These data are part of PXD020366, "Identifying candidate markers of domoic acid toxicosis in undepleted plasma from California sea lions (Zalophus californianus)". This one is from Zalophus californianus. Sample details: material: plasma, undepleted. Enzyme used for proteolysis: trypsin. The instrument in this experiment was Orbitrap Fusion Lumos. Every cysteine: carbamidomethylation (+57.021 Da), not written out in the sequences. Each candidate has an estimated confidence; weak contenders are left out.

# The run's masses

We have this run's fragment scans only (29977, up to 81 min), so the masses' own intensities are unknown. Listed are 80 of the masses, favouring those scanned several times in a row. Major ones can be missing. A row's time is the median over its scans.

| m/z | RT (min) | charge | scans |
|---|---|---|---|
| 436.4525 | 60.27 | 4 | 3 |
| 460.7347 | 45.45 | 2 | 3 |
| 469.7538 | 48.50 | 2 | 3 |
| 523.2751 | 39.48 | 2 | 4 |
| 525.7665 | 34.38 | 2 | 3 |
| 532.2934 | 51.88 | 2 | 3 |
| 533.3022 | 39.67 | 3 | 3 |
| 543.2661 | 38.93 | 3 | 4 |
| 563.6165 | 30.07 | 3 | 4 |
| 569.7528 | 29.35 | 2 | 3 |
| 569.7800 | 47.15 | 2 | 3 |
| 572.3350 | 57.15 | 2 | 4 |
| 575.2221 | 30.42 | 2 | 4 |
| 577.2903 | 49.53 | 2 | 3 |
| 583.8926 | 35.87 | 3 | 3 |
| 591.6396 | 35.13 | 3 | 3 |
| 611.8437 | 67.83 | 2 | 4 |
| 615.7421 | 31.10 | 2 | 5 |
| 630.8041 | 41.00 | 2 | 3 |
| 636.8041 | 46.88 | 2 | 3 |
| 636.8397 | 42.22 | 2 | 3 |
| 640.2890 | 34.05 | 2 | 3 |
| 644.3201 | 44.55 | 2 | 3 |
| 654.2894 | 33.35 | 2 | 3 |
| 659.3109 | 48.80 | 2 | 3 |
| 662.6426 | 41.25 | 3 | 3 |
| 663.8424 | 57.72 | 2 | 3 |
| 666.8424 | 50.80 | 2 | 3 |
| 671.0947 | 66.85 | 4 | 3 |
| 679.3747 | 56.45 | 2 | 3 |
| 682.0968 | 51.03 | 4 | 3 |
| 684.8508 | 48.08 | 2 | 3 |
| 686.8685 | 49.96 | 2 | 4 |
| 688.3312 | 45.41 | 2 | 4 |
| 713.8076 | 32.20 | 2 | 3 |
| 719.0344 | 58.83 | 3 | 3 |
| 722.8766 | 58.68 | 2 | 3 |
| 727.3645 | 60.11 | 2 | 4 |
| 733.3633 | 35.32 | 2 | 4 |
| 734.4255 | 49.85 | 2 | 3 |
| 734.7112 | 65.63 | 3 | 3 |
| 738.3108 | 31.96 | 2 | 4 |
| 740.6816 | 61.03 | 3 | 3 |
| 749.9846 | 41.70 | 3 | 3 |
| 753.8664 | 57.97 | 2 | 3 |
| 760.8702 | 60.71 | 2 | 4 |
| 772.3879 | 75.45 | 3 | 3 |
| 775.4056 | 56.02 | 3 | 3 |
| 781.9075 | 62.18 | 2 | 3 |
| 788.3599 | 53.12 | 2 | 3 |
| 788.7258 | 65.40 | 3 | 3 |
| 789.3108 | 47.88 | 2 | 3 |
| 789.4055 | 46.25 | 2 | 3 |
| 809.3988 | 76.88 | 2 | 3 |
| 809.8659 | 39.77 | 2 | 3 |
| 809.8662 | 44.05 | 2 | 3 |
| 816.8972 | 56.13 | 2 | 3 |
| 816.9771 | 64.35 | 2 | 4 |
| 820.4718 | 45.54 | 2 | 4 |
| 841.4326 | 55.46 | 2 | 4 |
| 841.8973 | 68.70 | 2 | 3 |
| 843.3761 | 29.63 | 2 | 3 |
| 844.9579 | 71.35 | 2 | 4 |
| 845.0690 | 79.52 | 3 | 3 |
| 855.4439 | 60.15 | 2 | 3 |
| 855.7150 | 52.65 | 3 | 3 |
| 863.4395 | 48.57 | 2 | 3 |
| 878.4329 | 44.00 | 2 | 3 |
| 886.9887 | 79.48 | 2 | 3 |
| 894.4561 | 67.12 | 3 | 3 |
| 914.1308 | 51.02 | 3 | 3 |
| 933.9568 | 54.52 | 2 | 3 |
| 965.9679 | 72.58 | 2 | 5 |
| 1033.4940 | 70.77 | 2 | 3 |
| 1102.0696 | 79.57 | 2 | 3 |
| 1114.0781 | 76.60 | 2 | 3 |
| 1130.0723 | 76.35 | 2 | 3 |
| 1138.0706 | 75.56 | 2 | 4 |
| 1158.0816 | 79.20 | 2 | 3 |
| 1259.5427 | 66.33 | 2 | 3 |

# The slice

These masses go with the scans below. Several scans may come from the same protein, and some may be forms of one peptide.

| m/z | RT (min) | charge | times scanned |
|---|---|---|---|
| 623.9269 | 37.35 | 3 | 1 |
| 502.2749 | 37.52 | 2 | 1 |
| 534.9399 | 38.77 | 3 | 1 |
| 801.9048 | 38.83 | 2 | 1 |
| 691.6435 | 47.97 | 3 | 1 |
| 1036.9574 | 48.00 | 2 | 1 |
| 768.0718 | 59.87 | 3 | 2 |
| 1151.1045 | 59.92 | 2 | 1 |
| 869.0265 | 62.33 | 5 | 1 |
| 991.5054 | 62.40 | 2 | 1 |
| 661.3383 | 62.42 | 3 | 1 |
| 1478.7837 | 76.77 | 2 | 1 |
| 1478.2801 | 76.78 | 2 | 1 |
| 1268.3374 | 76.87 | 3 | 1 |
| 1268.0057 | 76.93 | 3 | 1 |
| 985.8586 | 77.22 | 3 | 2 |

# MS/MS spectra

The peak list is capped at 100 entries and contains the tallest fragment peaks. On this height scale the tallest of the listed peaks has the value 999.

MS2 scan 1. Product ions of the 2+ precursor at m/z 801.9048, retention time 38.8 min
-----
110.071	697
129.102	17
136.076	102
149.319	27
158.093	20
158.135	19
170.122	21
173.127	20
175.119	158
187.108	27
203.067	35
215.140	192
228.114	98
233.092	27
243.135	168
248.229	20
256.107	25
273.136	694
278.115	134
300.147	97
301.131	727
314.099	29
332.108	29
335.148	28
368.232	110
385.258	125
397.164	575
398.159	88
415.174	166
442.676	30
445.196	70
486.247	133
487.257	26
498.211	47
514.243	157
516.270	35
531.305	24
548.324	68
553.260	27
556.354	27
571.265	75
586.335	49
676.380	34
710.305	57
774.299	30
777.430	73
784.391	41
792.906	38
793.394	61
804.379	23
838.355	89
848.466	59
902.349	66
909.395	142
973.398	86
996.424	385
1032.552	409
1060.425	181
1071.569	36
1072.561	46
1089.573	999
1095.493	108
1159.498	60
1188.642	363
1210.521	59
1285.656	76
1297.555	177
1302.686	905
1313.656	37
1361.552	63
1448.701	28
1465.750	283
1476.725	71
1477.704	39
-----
Assigned peaks: 175.119 y1 +R, 385.258 y3 +PL, 548.324 y4 +Y, 676.380 y5 +Q, 777.430 y6 +T, 848.466 y7 +A, 1032.552 y9 +PS, 1089.573 y10 +G, 1188.642 y11 +V, 1302.686 y12 +N, 1465.750 y13 +Y, 301.131 b2 +HY, 415.174 b3 +N, 514.243 b4 +V, 571.265 b5 +G, 158.093 y1-NH3, 368.232 y3-NH3, 1071.569 y10-H2O, 1285.656 y12-NH3, 397.164 b3-H2O, 273.136 a2, 486.247 a4, 792.906 parent-H2O²⁺, 793.394 parent-NH3²⁺, 278.115 internal YN, 110.071 imm. H, 136.076 imm. Y
Proposed peptide: HYNVGPSATQYPLR
How sure: 0.99
Apparently also in the isolation window: LESDVSAQM[Oxidation]EYCR/2 at m/z 802.34, with 243.135 b2, 445.196 b4, 498.211 y3, 774.299 y5, 902.349 y6, 1060.425 y8, 1159.498 y9, 1361.552 y11

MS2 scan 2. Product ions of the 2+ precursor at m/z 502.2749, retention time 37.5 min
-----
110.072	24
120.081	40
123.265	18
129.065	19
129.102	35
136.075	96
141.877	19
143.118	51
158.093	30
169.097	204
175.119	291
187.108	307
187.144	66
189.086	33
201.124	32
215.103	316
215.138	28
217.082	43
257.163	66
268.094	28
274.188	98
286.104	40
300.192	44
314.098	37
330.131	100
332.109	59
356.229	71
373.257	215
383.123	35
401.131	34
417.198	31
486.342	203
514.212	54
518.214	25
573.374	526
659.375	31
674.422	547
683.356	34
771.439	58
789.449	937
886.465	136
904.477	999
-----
Assigned peaks: 175.119 y1 +R, 274.188 y2 +V, 373.257 y3 +V, 486.342 y4 +I, 573.374 y5 +S, 674.422 y6 +T, 789.449 y7 +D, 904.477 y8 +D, 215.103 b2 +VD, 330.131 b3 +D, 518.214 b5 +TS, 158.093 y1-NH3, 257.163 y2-NH3, 356.229 y3-NH3, 771.439 y7-H2O, 886.465 y8-H2O, 187.108 a2, 189.086 internal TS, 201.124 internal SI, 217.082 internal DT, 300.192 internal SIV, 314.098 internal DDT-H2O, 332.109 internal DDT, 417.198 internal DTSI
Proposed peptide: VDDTSIVVR
How sure: 0.99

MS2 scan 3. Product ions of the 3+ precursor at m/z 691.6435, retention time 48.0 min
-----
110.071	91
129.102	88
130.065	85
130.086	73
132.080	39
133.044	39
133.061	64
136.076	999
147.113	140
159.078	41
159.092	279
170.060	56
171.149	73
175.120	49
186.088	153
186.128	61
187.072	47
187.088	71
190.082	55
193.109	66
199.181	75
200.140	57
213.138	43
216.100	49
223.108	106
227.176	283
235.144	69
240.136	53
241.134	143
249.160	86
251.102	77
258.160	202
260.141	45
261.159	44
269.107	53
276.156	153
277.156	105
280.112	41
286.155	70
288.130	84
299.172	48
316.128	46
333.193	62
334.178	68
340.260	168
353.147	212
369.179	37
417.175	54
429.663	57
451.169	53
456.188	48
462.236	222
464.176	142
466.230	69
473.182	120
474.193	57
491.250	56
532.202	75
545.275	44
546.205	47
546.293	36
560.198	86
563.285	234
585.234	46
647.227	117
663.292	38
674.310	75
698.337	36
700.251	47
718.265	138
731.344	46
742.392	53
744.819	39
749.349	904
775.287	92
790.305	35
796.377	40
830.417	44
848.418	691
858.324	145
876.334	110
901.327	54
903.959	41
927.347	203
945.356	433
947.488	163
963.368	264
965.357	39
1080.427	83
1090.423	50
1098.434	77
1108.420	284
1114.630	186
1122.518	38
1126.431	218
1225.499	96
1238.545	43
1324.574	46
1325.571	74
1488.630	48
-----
Assigned peaks: 147.113 y1 +K, 276.156 y2 +E, 462.236 y3 +W, 563.285 y4 +T, 749.349 y6 +GE, 848.418 y7 +V, 947.488 y8 +V, 560.198 b4, 647.227 b5 +S, 718.265 b6 +A, 775.287 b7 +G, 876.334 b8 +T, 963.368 b9 +S, 1126.431 b10 +Y, 1225.499 b11 +V, 1324.574 b12 +V, 129.102 y1-H2O, 130.086 y1-NH3, 223.108 y3-NH3²⁺, 545.275 y4-H2O, 731.344 y6-H2O, 700.251 b6-H2O, 858.324 b8-H2O, 429.663 b8-H2O²⁺, 945.356 b9-H2O, 473.182 b9-H2O²⁺, 1108.420 b10-H2O, 133.044 a1, 280.112 a2, 532.202 a4, 1098.434 a10, 159.078 internal SA, 187.072 internal GE, 216.100 internal SAG, 251.102 internal SY, 316.128 internal WE, 110.071 imm. H, 136.076 imm. Y, 159.092 imm. W
Proposed peptide: CFDHSAGTSYVVGETWEK
How sure: 0.90

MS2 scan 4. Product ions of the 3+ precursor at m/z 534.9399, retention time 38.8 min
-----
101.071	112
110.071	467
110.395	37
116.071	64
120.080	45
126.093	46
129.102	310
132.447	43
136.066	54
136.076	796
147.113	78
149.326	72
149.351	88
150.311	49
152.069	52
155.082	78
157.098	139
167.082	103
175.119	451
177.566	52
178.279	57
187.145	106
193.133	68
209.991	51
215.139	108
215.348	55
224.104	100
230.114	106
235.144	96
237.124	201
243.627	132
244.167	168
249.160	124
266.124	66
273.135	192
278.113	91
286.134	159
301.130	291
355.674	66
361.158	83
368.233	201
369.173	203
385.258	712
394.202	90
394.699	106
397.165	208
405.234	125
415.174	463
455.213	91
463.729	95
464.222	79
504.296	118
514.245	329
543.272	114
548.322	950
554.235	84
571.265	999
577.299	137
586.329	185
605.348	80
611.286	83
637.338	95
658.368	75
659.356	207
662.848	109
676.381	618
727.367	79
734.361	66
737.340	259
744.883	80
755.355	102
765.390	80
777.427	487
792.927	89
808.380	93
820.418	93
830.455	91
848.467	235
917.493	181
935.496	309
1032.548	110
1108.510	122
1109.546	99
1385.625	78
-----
The same neutral mass as scan 1, at another charge and at about the same time. Recurring here: scan 1's b5, y1, y3, y4, y5, y6, y7 and y9.
Assigned peaks: 175.119 y1 +R, 385.258 y3 +PL, 193.133 y3²⁺, 548.322 y4 +Y, 676.381 y5 +Q, 777.427 y6 +T, 848.467 y7 +A, 935.496 y8 +S, 1032.548 y9 +P, 301.130 b2 +HY, 415.174 b3 +N, 514.245 b4 +V, 571.265 b5 +G, 286.134 b5²⁺, 755.355 b7 +PS, 464.222 b9²⁺ +AT, 368.233 y3-NH3, 659.356 y5-NH3, 830.455 y7-H2O, 917.493 y8-H2O, 397.165 b3-H2O, 554.235 b5-NH3, 737.340 b7-H2O, 369.173 b7-H2O²⁺, 808.380 b8-H2O, 455.213 b9-H2O²⁺, 273.135 a2, 543.272 a5, 129.102 internal VG-CO, 155.082 internal GP, 157.098 internal VG, 230.114 internal TQ, 278.113 internal YN, 101.071 imm. Q, 110.071 imm. H, 136.076 imm. Y
Proposed peptide: HYNVGPSATQYPLR
How sure: 0.99

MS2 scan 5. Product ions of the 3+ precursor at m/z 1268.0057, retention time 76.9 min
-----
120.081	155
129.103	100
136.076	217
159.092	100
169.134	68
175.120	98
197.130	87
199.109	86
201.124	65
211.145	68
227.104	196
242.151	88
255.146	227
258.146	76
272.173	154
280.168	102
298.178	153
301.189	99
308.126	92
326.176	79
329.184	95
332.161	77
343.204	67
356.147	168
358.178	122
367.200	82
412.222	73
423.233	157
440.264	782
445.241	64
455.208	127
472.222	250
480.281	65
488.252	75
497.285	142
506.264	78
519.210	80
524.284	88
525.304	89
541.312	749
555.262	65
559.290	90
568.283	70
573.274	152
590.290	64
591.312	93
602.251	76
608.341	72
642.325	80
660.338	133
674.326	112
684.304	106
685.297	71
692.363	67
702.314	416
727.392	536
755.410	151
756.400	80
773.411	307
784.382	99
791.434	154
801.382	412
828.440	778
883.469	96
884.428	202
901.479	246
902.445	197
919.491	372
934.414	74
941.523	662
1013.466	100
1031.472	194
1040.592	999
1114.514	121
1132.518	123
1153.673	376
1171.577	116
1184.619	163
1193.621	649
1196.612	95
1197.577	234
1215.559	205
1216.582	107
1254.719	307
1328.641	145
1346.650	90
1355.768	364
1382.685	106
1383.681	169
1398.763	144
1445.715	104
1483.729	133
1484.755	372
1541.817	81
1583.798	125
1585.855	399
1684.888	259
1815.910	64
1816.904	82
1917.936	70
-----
Assigned peaks: 175.120 y1 +R, 272.173 y2 +P, 440.264 y4 +PA, 541.312 y5 +T, 727.392 y6 +W, 828.440 y7 +T, 941.523 y8 +I, 1040.592 y9 +V, 1153.673 y10 +I, 1254.719 y11 +T, 1355.768 y12 +T, 1585.855 y14 +TE, 1193.621 y21²⁺, 329.184 b4, 791.434 b8, 919.491 b9 +Q, 255.146 y2-NH3, 423.233 y4-NH3, 524.284 y5-NH3, 1184.619 y21-H2O²⁺, 559.290 b6-H2O, 660.338 b7-H2O, 901.479 b9-H2O, 1398.763 b14-H2O, 301.189 a4, 199.109 internal TP, 201.124 internal LS, 211.145 internal PL, 242.151 internal LQ, 258.146 internal TGV, 280.168 internal PLS-H2O, 298.178 internal PLS, 358.178 internal PPY, 367.200 internal TPAP, 472.222 internal PPYN, 702.314 internal PPYNTE, 120.081 imm. F, 136.076 imm. Y, 159.092 imm. W
Proposed peptide: ATGVFTTLQPLSSIPPYNTEVTETTIVITWTPAPR
How sure: 0.99

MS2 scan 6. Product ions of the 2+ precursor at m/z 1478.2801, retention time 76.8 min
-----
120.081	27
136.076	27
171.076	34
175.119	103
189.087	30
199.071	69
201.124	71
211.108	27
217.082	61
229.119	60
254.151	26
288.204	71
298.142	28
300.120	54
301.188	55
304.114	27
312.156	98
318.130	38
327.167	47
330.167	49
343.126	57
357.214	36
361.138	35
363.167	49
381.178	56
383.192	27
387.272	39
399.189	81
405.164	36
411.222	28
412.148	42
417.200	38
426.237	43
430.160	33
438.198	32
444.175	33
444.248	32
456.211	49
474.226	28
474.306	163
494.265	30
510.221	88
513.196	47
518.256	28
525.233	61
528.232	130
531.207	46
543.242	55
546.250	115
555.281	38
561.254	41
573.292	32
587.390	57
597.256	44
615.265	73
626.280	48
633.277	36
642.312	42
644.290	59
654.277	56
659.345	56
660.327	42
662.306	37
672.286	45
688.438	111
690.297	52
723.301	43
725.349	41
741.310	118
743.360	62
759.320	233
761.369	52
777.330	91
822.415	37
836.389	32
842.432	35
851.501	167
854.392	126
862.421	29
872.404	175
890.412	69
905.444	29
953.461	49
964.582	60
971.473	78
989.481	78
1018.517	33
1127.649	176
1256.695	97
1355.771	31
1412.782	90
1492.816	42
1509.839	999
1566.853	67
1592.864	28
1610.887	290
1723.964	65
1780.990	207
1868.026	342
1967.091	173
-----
Assigned peaks: 175.119 y1 +R, 288.204 y2 +L, 387.272 y3 +V, 474.306 y4 +S, 587.390 y5 +I, 688.438 y6 +T, 851.501 y7 +Y, 964.582 y8 +I, 1127.649 y9 +Y, 1256.695 y10 +E, 1355.771 y11 +V, 1412.782 y12 +G, 1509.839 y13 +P, 1610.887 y14 +T, 1723.964 y15 +L, 1780.990 y16 +G, 1868.026 y17 +S, 1967.091 y18 +V, 229.119 b2 +EV, 330.167 b3 +T, 417.200 b4 +S, 633.277 b6 +ES, 690.297 b7 +G, 777.330 b8 +S, 890.412 b9 +I, 989.481 b10 +V, 1492.816 y13-NH3, 1592.864 y14-H2O, 211.108 b2-H2O, 312.156 b3-H2O, 399.189 b4-H2O, 528.232 b5-H2O, 615.265 b6-H2O, 672.286 b7-H2O, 759.320 b8-H2O, 872.404 b9-H2O, 971.473 b10-H2O, 201.124 a2, 662.306 a7, 862.421 a9, 171.076 internal TS-H2O, 189.087 internal TS, 199.071 internal SE-H2O, 217.082 internal SE, 254.151 internal PGV, 300.120 internal TSE-H2O, 304.114 internal SES, 318.130 internal TSE, 357.214 internal GSIV, 361.138 internal SESG, 383.192 internal PGVE, 405.164 internal TSES, 659.345 internal PGVEYI, 136.076 imm. Y
Proposed peptide: EVTSESGSIVVSGLTPGVEYIYTISVLR
How sure: 0.99

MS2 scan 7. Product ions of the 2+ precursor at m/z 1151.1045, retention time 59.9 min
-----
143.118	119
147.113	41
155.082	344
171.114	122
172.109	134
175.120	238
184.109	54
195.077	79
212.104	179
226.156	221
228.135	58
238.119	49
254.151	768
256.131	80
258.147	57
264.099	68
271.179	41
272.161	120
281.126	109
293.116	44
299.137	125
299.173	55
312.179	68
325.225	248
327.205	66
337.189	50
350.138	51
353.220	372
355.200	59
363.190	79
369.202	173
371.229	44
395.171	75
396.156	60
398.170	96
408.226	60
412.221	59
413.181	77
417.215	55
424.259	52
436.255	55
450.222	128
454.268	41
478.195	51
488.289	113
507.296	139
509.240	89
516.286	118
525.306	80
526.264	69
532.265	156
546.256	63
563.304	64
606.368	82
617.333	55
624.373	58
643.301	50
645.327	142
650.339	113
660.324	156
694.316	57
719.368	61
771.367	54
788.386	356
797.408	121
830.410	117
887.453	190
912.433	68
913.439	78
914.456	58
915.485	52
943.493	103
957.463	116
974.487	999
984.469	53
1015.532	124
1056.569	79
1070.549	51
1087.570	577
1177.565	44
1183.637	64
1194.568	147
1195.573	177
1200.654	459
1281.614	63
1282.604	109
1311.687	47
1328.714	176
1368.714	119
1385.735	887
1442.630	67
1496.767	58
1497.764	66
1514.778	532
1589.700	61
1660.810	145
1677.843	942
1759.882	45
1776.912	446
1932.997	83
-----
Assigned peaks: 175.120 y1 +R, 312.179 y2 +H, 369.202 y3 +G, 532.265 y4 +Y, 660.324 y5 +Q, 788.386 y6 +Q, 887.453 y7 +V, 974.487 y8 +S, 1087.570 y9 +I, 1200.654 y10 +L, 1328.714 y11 +Q, 1385.735 y12 +G, 1514.778 y13 +E, 1677.843 y14 +Y, 1776.912 y15 +V, 1015.532 y18²⁺ +PGV, 171.114 b2 +GL, 272.161 b3 +T, 525.306 b6 +PGV, 624.373 b7 +V, 643.301 y5-NH3, 957.463 y8-NH3, 1070.549 y9-NH3, 1183.637 y10-NH3, 1311.687 y11-NH3, 1368.714 y12-NH3, 1496.767 y13-H2O, 1497.764 y13-NH3, 1660.810 y14-NH3, 1759.882 y15-NH3, 254.151 b3-H2O, 408.226 b5-H2O, 507.296 b6-H2O, 606.368 b7-H2O, 143.118 a2, 155.082 internal PG, 228.135 internal VQ, 238.119 internal TPG-H2O, 256.131 internal TPG, 293.116 internal YE, 299.173 internal GQL, 350.138 internal YEG, 353.220 internal PGVV, 355.200 internal TPGV, 478.195 internal YEGQ, 516.286 internal PGVVY, 645.327 internal PGVVYE
Proposed peptide: GLTPGVVYEGQLISVQQYGHR
How sure: 0.99
Apparently also in the isolation window: NPSNLNAFCSPNADFSLSSEK/2 at m/z 1150.02, with 147.113 y1, 212.104 b2, 299.137 b3, 363.190 y3, 413.181 b4, 450.222 y4, 526.264 b5, 563.304 y5, 650.339 y6, 797.408 y7, 912.433 y8, 1194.568 y11

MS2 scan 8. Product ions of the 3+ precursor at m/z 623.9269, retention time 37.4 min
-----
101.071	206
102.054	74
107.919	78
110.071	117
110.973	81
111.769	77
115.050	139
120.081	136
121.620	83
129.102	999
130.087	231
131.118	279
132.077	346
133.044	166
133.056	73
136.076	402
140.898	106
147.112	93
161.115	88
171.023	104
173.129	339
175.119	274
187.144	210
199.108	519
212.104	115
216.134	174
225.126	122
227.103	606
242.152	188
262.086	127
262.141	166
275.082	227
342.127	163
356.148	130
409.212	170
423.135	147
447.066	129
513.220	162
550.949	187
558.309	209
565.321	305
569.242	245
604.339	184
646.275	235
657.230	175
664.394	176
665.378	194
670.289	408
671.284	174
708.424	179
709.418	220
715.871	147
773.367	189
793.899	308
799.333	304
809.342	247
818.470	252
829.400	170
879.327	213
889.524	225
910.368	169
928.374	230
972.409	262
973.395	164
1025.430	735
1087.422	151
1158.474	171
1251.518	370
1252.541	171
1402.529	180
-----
Assigned peaks: 147.112 y1 +K, 262.141 y2 +D, 409.212 y3 +F, 569.242 y4 +C, 670.289 y5 +T, 799.333 y6 +E, 928.374 y7 +E, 1025.430 y8 +P, 513.220 y8²⁺, 1251.518 y10 +PE, 275.082 b2 +NC, 129.102 y1-H2O, 130.087 y1-NH3, 910.368 y7-H2O, 356.148 internal EPE, 423.135 internal CFD, 102.054 imm. E, 120.081 imm. F, 133.044 imm. C(cam)
Proposed peptide: NCESKPEPEETCFDK
How sure: 0.99

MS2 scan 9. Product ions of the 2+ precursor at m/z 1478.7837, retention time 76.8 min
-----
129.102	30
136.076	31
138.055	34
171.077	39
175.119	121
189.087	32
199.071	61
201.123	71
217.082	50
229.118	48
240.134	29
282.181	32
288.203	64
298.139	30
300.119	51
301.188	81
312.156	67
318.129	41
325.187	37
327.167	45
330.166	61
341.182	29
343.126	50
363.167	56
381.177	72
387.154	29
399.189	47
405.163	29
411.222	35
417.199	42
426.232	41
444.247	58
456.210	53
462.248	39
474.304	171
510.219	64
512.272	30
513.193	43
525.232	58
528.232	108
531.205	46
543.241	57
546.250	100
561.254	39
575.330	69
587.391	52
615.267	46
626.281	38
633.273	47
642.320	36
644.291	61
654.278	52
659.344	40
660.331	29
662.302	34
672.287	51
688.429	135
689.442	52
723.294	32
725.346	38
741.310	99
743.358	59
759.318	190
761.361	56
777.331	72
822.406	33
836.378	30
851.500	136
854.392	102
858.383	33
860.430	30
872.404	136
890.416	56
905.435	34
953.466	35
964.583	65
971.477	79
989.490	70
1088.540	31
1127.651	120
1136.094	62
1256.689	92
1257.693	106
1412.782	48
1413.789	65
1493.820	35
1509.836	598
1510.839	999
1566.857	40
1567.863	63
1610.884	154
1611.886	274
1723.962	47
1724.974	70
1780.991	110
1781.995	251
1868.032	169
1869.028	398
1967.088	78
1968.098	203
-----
Assigned peaks: 175.119 y1 +R, 288.203 y2 +L, 474.304 y4 +SV, 587.391 y5 +I, 688.429 y6 +T, 851.500 y7 +Y, 964.583 y8 +I, 1127.651 y9 +Y, 1256.689 y10 +E, 1412.782 y12 +GV, 1509.836 y13 +P, 1610.884 y14 +T, 1723.962 y15 +L, 1780.991 y16 +G, 1868.032 y17 +S, 1967.088 y18 +V, 229.118 b2 +EV, 330.166 b3 +T, 417.199 b4 +S, 633.273 b6 +ES, 777.331 b8 +GS, 890.416 b9 +I, 989.490 b10 +V, 1088.540 b11 +V, 312.156 b3-H2O, 399.189 b4-H2O, 528.232 b5-H2O, 615.267 b6-H2O, 672.287 b7-H2O, 759.318 b8-H2O, 872.404 b9-H2O, 971.477 b10-H2O, 201.123 a2, 171.077 internal TS-H2O, 189.087 internal TS, 199.071 internal SE-H2O, 217.082 internal SE, 300.119 internal TSE-H2O, 318.129 internal TSE, 405.163 internal TSES, 659.344 internal PGVEYI, 136.076 imm. Y, 1257.693 y10 isotope, 1413.789 y12 isotope, 1510.839 y13 isotope, 1611.886 y14 isotope, 1724.974 y15 isotope, 1781.995 y16 isotope, 1869.028 y17 isotope, 1968.098 y18 isotope
Proposed peptide: EVTSESGSIVVSGLTPGVEYIYTISVLR selected as M+1
How sure: 0.99

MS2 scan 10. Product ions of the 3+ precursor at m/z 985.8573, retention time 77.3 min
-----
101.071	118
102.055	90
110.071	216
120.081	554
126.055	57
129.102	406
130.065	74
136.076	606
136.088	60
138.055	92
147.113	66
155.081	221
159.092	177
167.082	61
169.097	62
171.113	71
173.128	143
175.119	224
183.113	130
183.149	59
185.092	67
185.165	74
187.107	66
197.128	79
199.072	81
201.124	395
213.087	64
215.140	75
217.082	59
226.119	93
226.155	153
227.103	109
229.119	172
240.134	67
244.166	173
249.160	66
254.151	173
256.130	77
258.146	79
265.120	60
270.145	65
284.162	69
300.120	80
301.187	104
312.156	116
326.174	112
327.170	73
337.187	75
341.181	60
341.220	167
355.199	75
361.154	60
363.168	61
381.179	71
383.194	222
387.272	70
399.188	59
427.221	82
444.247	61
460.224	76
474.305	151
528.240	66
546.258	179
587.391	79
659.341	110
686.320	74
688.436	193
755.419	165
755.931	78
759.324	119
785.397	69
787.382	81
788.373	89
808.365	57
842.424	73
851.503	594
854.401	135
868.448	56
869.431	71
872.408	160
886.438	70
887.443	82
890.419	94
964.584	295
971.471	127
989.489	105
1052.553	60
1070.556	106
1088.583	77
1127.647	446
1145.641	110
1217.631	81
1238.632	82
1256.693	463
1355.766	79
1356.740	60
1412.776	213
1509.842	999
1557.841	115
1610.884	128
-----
The same neutral mass as scan 6, at another charge. The peaks in common include scan 6's y7, y8, y9, y10, y11, y12, y13 and y14.
Assigned peaks: 175.119 y1 +R, 387.272 y3 +VL, 474.305 y4 +S, 587.391 y5 +I, 688.436 y6 +T, 851.503 y7 +Y, 964.584 y8 +I, 1127.647 y9 +Y, 1256.693 y10 +E, 1355.766 y11 +V, 1412.776 y12 +G, 1509.842 y13 +P, 755.419 y13²⁺, 1610.884 y14 +T, 229.119 b2 +EV, 890.419 b9, 989.489 b10 +V, 312.156 b3-H2O, 399.188 b4-H2O, 528.240 b5-H2O, 759.324 b8-H2O, 872.408 b9-H2O, 971.471 b10-H2O, 1070.556 b11-H2O, 102.055 a1, 201.124 a2, 155.081 internal PG, 169.097 internal VS-H2O, 171.113 internal GL, 187.107 internal VS, 197.128 internal LT-H2O, 199.072 internal SE-H2O, 215.140 internal LT, 217.082 internal SE, 240.134 internal GSI-H2O, 254.151 internal PGV, 256.130 internal TPG, 258.146 internal GSI, 265.120 internal YT, 355.199 internal TPGV, 383.194 internal PGVE, 546.258 internal PGVEY, 659.341 internal PGVEYI, 136.076 imm. Y
Proposed peptide: EVTSESGSIVVSGLTPGVEYIYTISVLR
How sure: 0.99

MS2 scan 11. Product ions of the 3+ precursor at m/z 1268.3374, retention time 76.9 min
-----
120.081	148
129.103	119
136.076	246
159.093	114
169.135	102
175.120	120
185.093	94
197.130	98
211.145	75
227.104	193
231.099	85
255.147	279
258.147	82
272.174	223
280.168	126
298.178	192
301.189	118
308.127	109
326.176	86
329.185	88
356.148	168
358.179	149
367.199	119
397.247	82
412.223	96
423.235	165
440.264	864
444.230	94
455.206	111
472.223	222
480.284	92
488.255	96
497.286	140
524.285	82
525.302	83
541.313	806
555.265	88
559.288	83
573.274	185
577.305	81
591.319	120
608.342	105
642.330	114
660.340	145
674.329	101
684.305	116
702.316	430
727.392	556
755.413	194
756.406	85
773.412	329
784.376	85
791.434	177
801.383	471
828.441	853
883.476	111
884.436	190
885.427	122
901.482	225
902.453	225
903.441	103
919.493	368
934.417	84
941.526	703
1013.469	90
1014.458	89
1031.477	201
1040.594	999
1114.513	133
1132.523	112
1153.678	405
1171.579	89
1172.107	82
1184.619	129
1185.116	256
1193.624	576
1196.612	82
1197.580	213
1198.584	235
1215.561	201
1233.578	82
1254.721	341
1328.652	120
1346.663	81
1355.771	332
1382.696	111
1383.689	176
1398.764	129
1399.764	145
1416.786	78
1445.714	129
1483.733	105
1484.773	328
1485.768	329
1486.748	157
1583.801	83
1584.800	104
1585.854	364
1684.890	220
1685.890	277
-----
Assigned peaks: 175.120 y1 +R, 272.174 y2 +P, 440.264 y4 +PA, 541.313 y5 +T, 727.392 y6 +W, 828.441 y7 +T, 941.526 y8 +I, 1040.594 y9 +V, 1153.678 y10 +I, 1254.721 y11 +T, 1355.771 y12 +T, 1585.854 y14 +TE, 1193.624 y21²⁺, 329.185 b4, 577.305 b6 +FT, 791.434 b8 +TL, 919.493 b9 +Q, 1416.786 b14, 255.147 y2-NH3, 423.235 y4-NH3, 524.285 y5-NH3, 1184.619 y21-H2O²⁺, 1185.116 y21-NH3²⁺, 559.288 b6-H2O, 660.340 b7-H2O, 901.482 b9-H2O, 1398.764 b14-H2O, 1399.764 b14-NH3, 301.189 a4, 211.145 internal PL, 231.099 internal TE, 258.147 internal TGV, 280.168 internal PLS-H2O, 298.178 internal PLS, 358.179 internal PPY, 367.199 internal TPAP, 472.223 internal PPYN, 573.274 internal PPYNT, 702.316 internal PPYNTE, 120.081 imm. F, 136.076 imm. Y, 159.093 imm. W
Proposed peptide: ATGVFTTLQPLSSIPPYNTEVTETTIVITWTPAPR selected as M+1
How sure: 0.99

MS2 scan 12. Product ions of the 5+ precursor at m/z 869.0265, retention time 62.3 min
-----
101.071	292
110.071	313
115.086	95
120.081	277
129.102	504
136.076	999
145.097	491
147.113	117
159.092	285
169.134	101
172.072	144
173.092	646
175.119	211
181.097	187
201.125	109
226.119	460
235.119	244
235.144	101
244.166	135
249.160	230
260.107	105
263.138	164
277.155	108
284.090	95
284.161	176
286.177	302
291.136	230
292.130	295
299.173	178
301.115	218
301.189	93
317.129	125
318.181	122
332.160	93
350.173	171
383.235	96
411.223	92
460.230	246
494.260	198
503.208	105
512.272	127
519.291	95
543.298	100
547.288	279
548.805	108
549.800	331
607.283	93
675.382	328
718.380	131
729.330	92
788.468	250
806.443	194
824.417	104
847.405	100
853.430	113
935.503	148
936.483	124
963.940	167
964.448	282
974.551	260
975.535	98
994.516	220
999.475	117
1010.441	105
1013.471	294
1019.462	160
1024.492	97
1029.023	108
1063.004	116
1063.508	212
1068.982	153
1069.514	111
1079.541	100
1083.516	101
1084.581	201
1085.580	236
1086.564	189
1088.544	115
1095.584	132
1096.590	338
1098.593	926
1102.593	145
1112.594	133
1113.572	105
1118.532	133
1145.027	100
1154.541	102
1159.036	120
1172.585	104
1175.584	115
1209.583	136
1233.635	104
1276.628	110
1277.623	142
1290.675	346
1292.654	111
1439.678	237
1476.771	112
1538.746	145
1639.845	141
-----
Assigned peaks: 147.113 y1 +K, 318.181 y3 +GN, 547.288 y5 +TQ, 675.382 y6 +K, 788.468 y7 +L, 974.551 y8 +W, 1102.593 y9 +Q, 1233.635 y10 +M, 1290.675 y11 +G, 1476.771 y13 +SV, 1639.845 y14 +Y, 173.092 b2 +TA, 286.177 b3 +I, 129.102 y1-H2O, 1084.581 y9-H2O, 1085.580 y9-NH3, 543.298 y9-NH3²⁺, 1013.471 b18-H2O²⁺, 1063.004 b19-H2O²⁺, 1063.508 b19-NH3²⁺, 145.097 a2, 317.129 internal GMQ, 332.160 internal APY, 350.173 internal VYS, 460.230 internal PQPH, 503.208 internal GMQW, 101.071 imm. Q, 110.071 imm. H, 136.076 imm. Y, 159.092 imm. W
Proposed peptide: TAIYQPQPHPQPAPYGHCVTDSGVVYSVGMQWLKTQGNK selected as M+1
How sure: 0.85

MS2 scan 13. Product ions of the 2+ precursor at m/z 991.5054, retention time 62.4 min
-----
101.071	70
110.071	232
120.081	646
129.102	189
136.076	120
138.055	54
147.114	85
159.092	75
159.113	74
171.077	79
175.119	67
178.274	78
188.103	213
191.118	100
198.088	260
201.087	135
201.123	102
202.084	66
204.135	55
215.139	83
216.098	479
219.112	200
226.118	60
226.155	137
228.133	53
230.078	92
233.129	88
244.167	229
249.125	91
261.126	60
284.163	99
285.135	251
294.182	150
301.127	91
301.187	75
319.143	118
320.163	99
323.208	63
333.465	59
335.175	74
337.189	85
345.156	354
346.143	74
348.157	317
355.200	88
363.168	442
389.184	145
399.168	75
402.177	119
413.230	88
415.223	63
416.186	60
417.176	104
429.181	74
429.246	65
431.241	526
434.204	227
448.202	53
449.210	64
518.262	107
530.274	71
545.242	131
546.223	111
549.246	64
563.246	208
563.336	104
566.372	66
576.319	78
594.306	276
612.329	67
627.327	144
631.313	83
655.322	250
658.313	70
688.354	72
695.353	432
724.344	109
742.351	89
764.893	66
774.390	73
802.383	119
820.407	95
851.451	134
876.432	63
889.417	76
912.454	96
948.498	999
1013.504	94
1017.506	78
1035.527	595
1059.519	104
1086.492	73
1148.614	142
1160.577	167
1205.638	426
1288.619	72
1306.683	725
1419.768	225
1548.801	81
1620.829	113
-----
Assigned peaks: 147.114 y1 +K, 294.182 y2 +F, 431.241 y3 +H, 594.306 y4 +Y, 695.353 y5 +T, 851.451 y7 +GV, 948.498 y8 +P, 1035.527 y9 +S, 1148.614 y10 +L, 1205.638 y11 +G, 1306.683 y12 +T, 1419.768 y13 +I, 1548.801 y14 +E, 216.098 b2 +NT, 363.168 b3 +F, 434.204 b4 +A, 563.246 b5 +E, 129.102 y1-H2O, 413.230 y3-H2O, 198.088 b2-H2O, 345.156 b3-H2O, 346.143 b3-NH3, 417.176 b4-NH3, 545.242 b5-H2O, 546.223 b5-NH3, 188.103 a2, 335.175 a3, 191.118 internal FA-CO, 201.087 internal AE, 201.123 internal LS, 215.139 internal IT, 219.112 internal FA, 249.125 internal TF, 285.135 internal HF, 320.163 internal TFA, 348.157 internal FAE, 355.200 internal GLSP, 402.177 internal TYH, 415.223 internal AEIT, 448.202 internal YHF, 518.262 internal PGVTY, 549.246 internal TYHF, 655.322 internal PGVTYH, 110.071 imm. H, 120.081 imm. F, 136.076 imm. Y
Proposed peptide: NTFAEITGLSPGVTYHFK
How sure: 0.99

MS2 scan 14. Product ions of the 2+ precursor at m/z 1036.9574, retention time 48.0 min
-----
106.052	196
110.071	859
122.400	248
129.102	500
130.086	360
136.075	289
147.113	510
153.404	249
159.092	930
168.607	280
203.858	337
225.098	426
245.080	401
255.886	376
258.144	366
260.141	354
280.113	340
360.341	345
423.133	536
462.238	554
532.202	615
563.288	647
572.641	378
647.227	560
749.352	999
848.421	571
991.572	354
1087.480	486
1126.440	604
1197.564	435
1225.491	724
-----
Same neutral mass as scan 3, in a different charge state and at about the same time. Recurring here: scan 3's b5, b10, b11, y1, y3, y4, y6 and y7.
Assigned peaks: 147.113 y1 +K, 462.238 y3 +WE, 563.288 y4 +T, 749.352 y6 +GE, 848.421 y7 +V, 1197.564 y10 +SYV, 423.133 b3 +CFD, 647.227 b5 +HS, 1126.440 b10, 1225.491 b11 +V, 129.102 y1-H2O, 130.086 y1-NH3, 258.144 y2-H2O, 280.113 a2, 225.098 internal HS, 110.071 imm. H, 136.075 imm. Y, 159.092 imm. W
Proposed peptide: CFDHSAGTSYVVGETWEK
How sure: 0.99

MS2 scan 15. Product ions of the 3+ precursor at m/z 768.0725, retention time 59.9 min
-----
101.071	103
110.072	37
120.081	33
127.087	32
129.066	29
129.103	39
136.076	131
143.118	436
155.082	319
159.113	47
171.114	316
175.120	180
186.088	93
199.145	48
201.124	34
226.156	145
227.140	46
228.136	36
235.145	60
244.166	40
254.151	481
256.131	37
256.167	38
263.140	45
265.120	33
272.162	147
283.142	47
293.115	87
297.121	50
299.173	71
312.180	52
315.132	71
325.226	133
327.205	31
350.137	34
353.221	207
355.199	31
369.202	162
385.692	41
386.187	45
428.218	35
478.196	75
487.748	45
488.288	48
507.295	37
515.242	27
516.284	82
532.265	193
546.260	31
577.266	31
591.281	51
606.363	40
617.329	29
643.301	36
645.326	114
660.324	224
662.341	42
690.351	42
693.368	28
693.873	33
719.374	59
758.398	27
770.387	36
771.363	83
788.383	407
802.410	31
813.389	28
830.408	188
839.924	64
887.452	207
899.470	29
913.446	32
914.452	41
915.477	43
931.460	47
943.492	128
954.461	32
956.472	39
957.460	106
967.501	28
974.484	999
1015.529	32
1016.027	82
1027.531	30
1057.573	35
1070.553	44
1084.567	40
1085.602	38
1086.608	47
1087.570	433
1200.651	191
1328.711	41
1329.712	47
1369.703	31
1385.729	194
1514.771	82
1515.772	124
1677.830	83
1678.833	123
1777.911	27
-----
Assigned peaks: 175.120 y1 +R, 312.180 y2 +H, 369.202 y3 +G, 532.265 y4 +Y, 660.324 y5 +Q, 788.383 y6 +Q, 887.452 y7 +V, 974.484 y8 +S, 487.748 y8²⁺, 1087.570 y9 +I, 1200.651 y10 +L, 1328.711 y11 +Q, 1385.729 y12 +G, 693.368 y12²⁺, 1514.771 y13 +E, 1677.830 y14 +Y, 1015.529 y18²⁺, 171.114 b2 +GL, 272.162 b3 +T, 515.242 y4-NH3, 643.301 y5-NH3, 771.363 y6-NH3, 956.472 y8-H2O, 957.460 y8-NH3, 254.151 b3-H2O, 507.295 b6-H2O, 606.363 b7-H2O, 143.118 a2, 244.166 a3, 127.087 internal PG-CO, 155.082 internal PG, 186.088 internal GQ, 199.145 internal VV, 201.124 internal IS, 228.136 internal VQ, 235.145 internal VY-CO, 256.131 internal TPG, 256.167 internal GVV, 263.140 internal VY, 265.120 internal YE-CO, 293.115 internal YE, 297.121 internal EGQ-H2O, 299.173 internal GQL, 315.132 internal EGQ, 350.137 internal YEG, 353.221 internal PGVV, 355.199 internal TPGV, 428.218 internal EGQL, 478.196 internal YEGQ, 516.284 internal PGVVY, 645.326 internal PGVVYE, 101.071 imm. Q, 110.072 imm. H, 136.076 imm. Y, 693.873 y12²⁺ isotope, 1016.027 y18²⁺ isotope, 1329.712 y11 isotope, 1515.772 y13 isotope, 1678.833 y14 isotope
Proposed peptide: GLTPGVVYEGQLISVQQYGHR selected as M+1
How sure: 0.98

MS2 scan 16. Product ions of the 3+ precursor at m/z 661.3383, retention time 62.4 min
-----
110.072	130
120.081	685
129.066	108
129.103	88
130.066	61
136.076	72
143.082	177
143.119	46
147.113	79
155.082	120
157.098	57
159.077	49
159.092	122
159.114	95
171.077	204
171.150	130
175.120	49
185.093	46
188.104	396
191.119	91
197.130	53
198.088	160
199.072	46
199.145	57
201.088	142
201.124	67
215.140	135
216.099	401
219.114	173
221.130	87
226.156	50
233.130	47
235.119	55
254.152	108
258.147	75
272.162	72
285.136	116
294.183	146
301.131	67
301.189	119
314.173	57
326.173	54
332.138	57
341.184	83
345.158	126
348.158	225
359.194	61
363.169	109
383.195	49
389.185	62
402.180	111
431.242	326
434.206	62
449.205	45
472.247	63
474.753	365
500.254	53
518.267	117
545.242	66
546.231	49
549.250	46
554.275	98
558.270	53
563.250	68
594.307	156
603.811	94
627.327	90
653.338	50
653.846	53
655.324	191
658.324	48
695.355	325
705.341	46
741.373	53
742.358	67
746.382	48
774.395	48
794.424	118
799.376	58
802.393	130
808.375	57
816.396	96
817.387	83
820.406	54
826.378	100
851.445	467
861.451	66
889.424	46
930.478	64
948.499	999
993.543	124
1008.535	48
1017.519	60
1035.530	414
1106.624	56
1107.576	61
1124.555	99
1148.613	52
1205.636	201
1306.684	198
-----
Same neutral mass as scan 13, in a different charge state and at about the same time. The peaks in common include that scan's y4, y5, y7, y8, y9, y10, y11 and y12.
Assigned peaks: 147.113 y1 +K, 294.183 y2 +F, 431.242 y3 +H, 594.307 y4 +Y, 695.355 y5 +T, 794.424 y6 +V, 851.445 y7 +G, 948.499 y8 +P, 474.753 y8²⁺, 1035.530 y9 +S, 518.267 y9²⁺, 1148.613 y10 +L, 1205.636 y11 +G, 1306.684 y12 +T, 653.846 y12²⁺, 216.099 b2 +NT, 363.169 b3 +F, 434.206 b4 +A, 563.250 b5 +E, 129.103 y1-H2O, 1017.519 y9-H2O, 198.088 b2-H2O, 199.072 b2-NH3, 345.158 b3-H2O, 545.242 b5-H2O, 658.324 b6-H2O, 816.396 b8-H2O, 188.104 a2, 155.082 internal PG, 157.098 internal GV, 159.077 internal TG, 185.093 internal SP, 191.119 internal FA-CO, 197.130 internal IT-H2O, 201.088 internal AE, 201.124 internal LS, 215.140 internal IT, 219.114 internal FA, 254.152 internal PGV, 258.147 internal GLS, 272.162 internal ITG, 285.136 internal HF, 301.131 internal YH, 314.173 internal AEI, 341.184 internal SPGV, 348.158 internal FAE, 359.194 internal TGLS, 402.180 internal TYH, 449.205 internal TFAE, 549.250 internal TYHF, 655.324 internal PGVTYH, 110.072 imm. H, 120.081 imm. F, 136.076 imm. Y
Proposed peptide: NTFAEITGLSPGVTYHFK
How sure: 0.99

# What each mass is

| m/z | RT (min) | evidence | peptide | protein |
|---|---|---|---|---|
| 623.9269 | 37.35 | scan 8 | NCESKPEPEETCFDK | FN1 |
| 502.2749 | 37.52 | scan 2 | VDDTSIVVR | FN1 |
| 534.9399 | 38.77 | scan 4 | HYNVGPSATQYPLR | FN1 |
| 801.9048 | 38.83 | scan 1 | HYNVGPSATQYPLR | FN1 |
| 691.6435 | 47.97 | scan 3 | CFDHSAGTSYVVGETWEK | FN1 |
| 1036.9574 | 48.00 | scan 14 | CFDHSAGTSYVVGETWEK | FN1 |
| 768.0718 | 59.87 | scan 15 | GLTPGVVYEGQLISVQQYGHR selected as M+1 | FN1 |
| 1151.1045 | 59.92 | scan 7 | GLTPGVVYEGQLISVQQYGHR | FN1 |
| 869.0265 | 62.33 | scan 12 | TAIYQPQPHPQPAPYGHCVTDSGVVYSVGMQWLKTQGNK selected as M+1 | FN1 |
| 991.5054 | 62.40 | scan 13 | NTFAEITGLSPGVTYHFK | FN1 |
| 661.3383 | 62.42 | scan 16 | NTFAEITGLSPGVTYHFK | FN1 |
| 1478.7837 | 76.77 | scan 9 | EVTSESGSIVVSGLTPGVEYIYTISVLR selected as M+1 | FN1 |
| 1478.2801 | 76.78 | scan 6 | EVTSESGSIVVSGLTPGVEYIYTISVLR | FN1 |
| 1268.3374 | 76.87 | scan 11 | ATGVFTTLQPLSSIPPYNTEVTETTIVITWTPAPR selected as M+1 | FN1 |
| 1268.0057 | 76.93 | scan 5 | ATGVFTTLQPLSSIPPYNTEVTETTIVITWTPAPR | FN1 |
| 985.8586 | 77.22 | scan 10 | EVTSESGSIVVSGLTPGVEYIYTISVLR | FN1 |

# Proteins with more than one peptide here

- Scans 1, 2, 3, 4, 5, 6, 7, 8, 9, 10, 11, 12, 13, 14, 15 and 16: 9 peptides of Fibronectin (FN1, A0A6J2CPG5). These scans cover residues 87-101, 187-204, 292-330, 671-691, 823-831, 960-977, 1042-1055, 1079-1113 and 1131-1158 of its 2386 residues.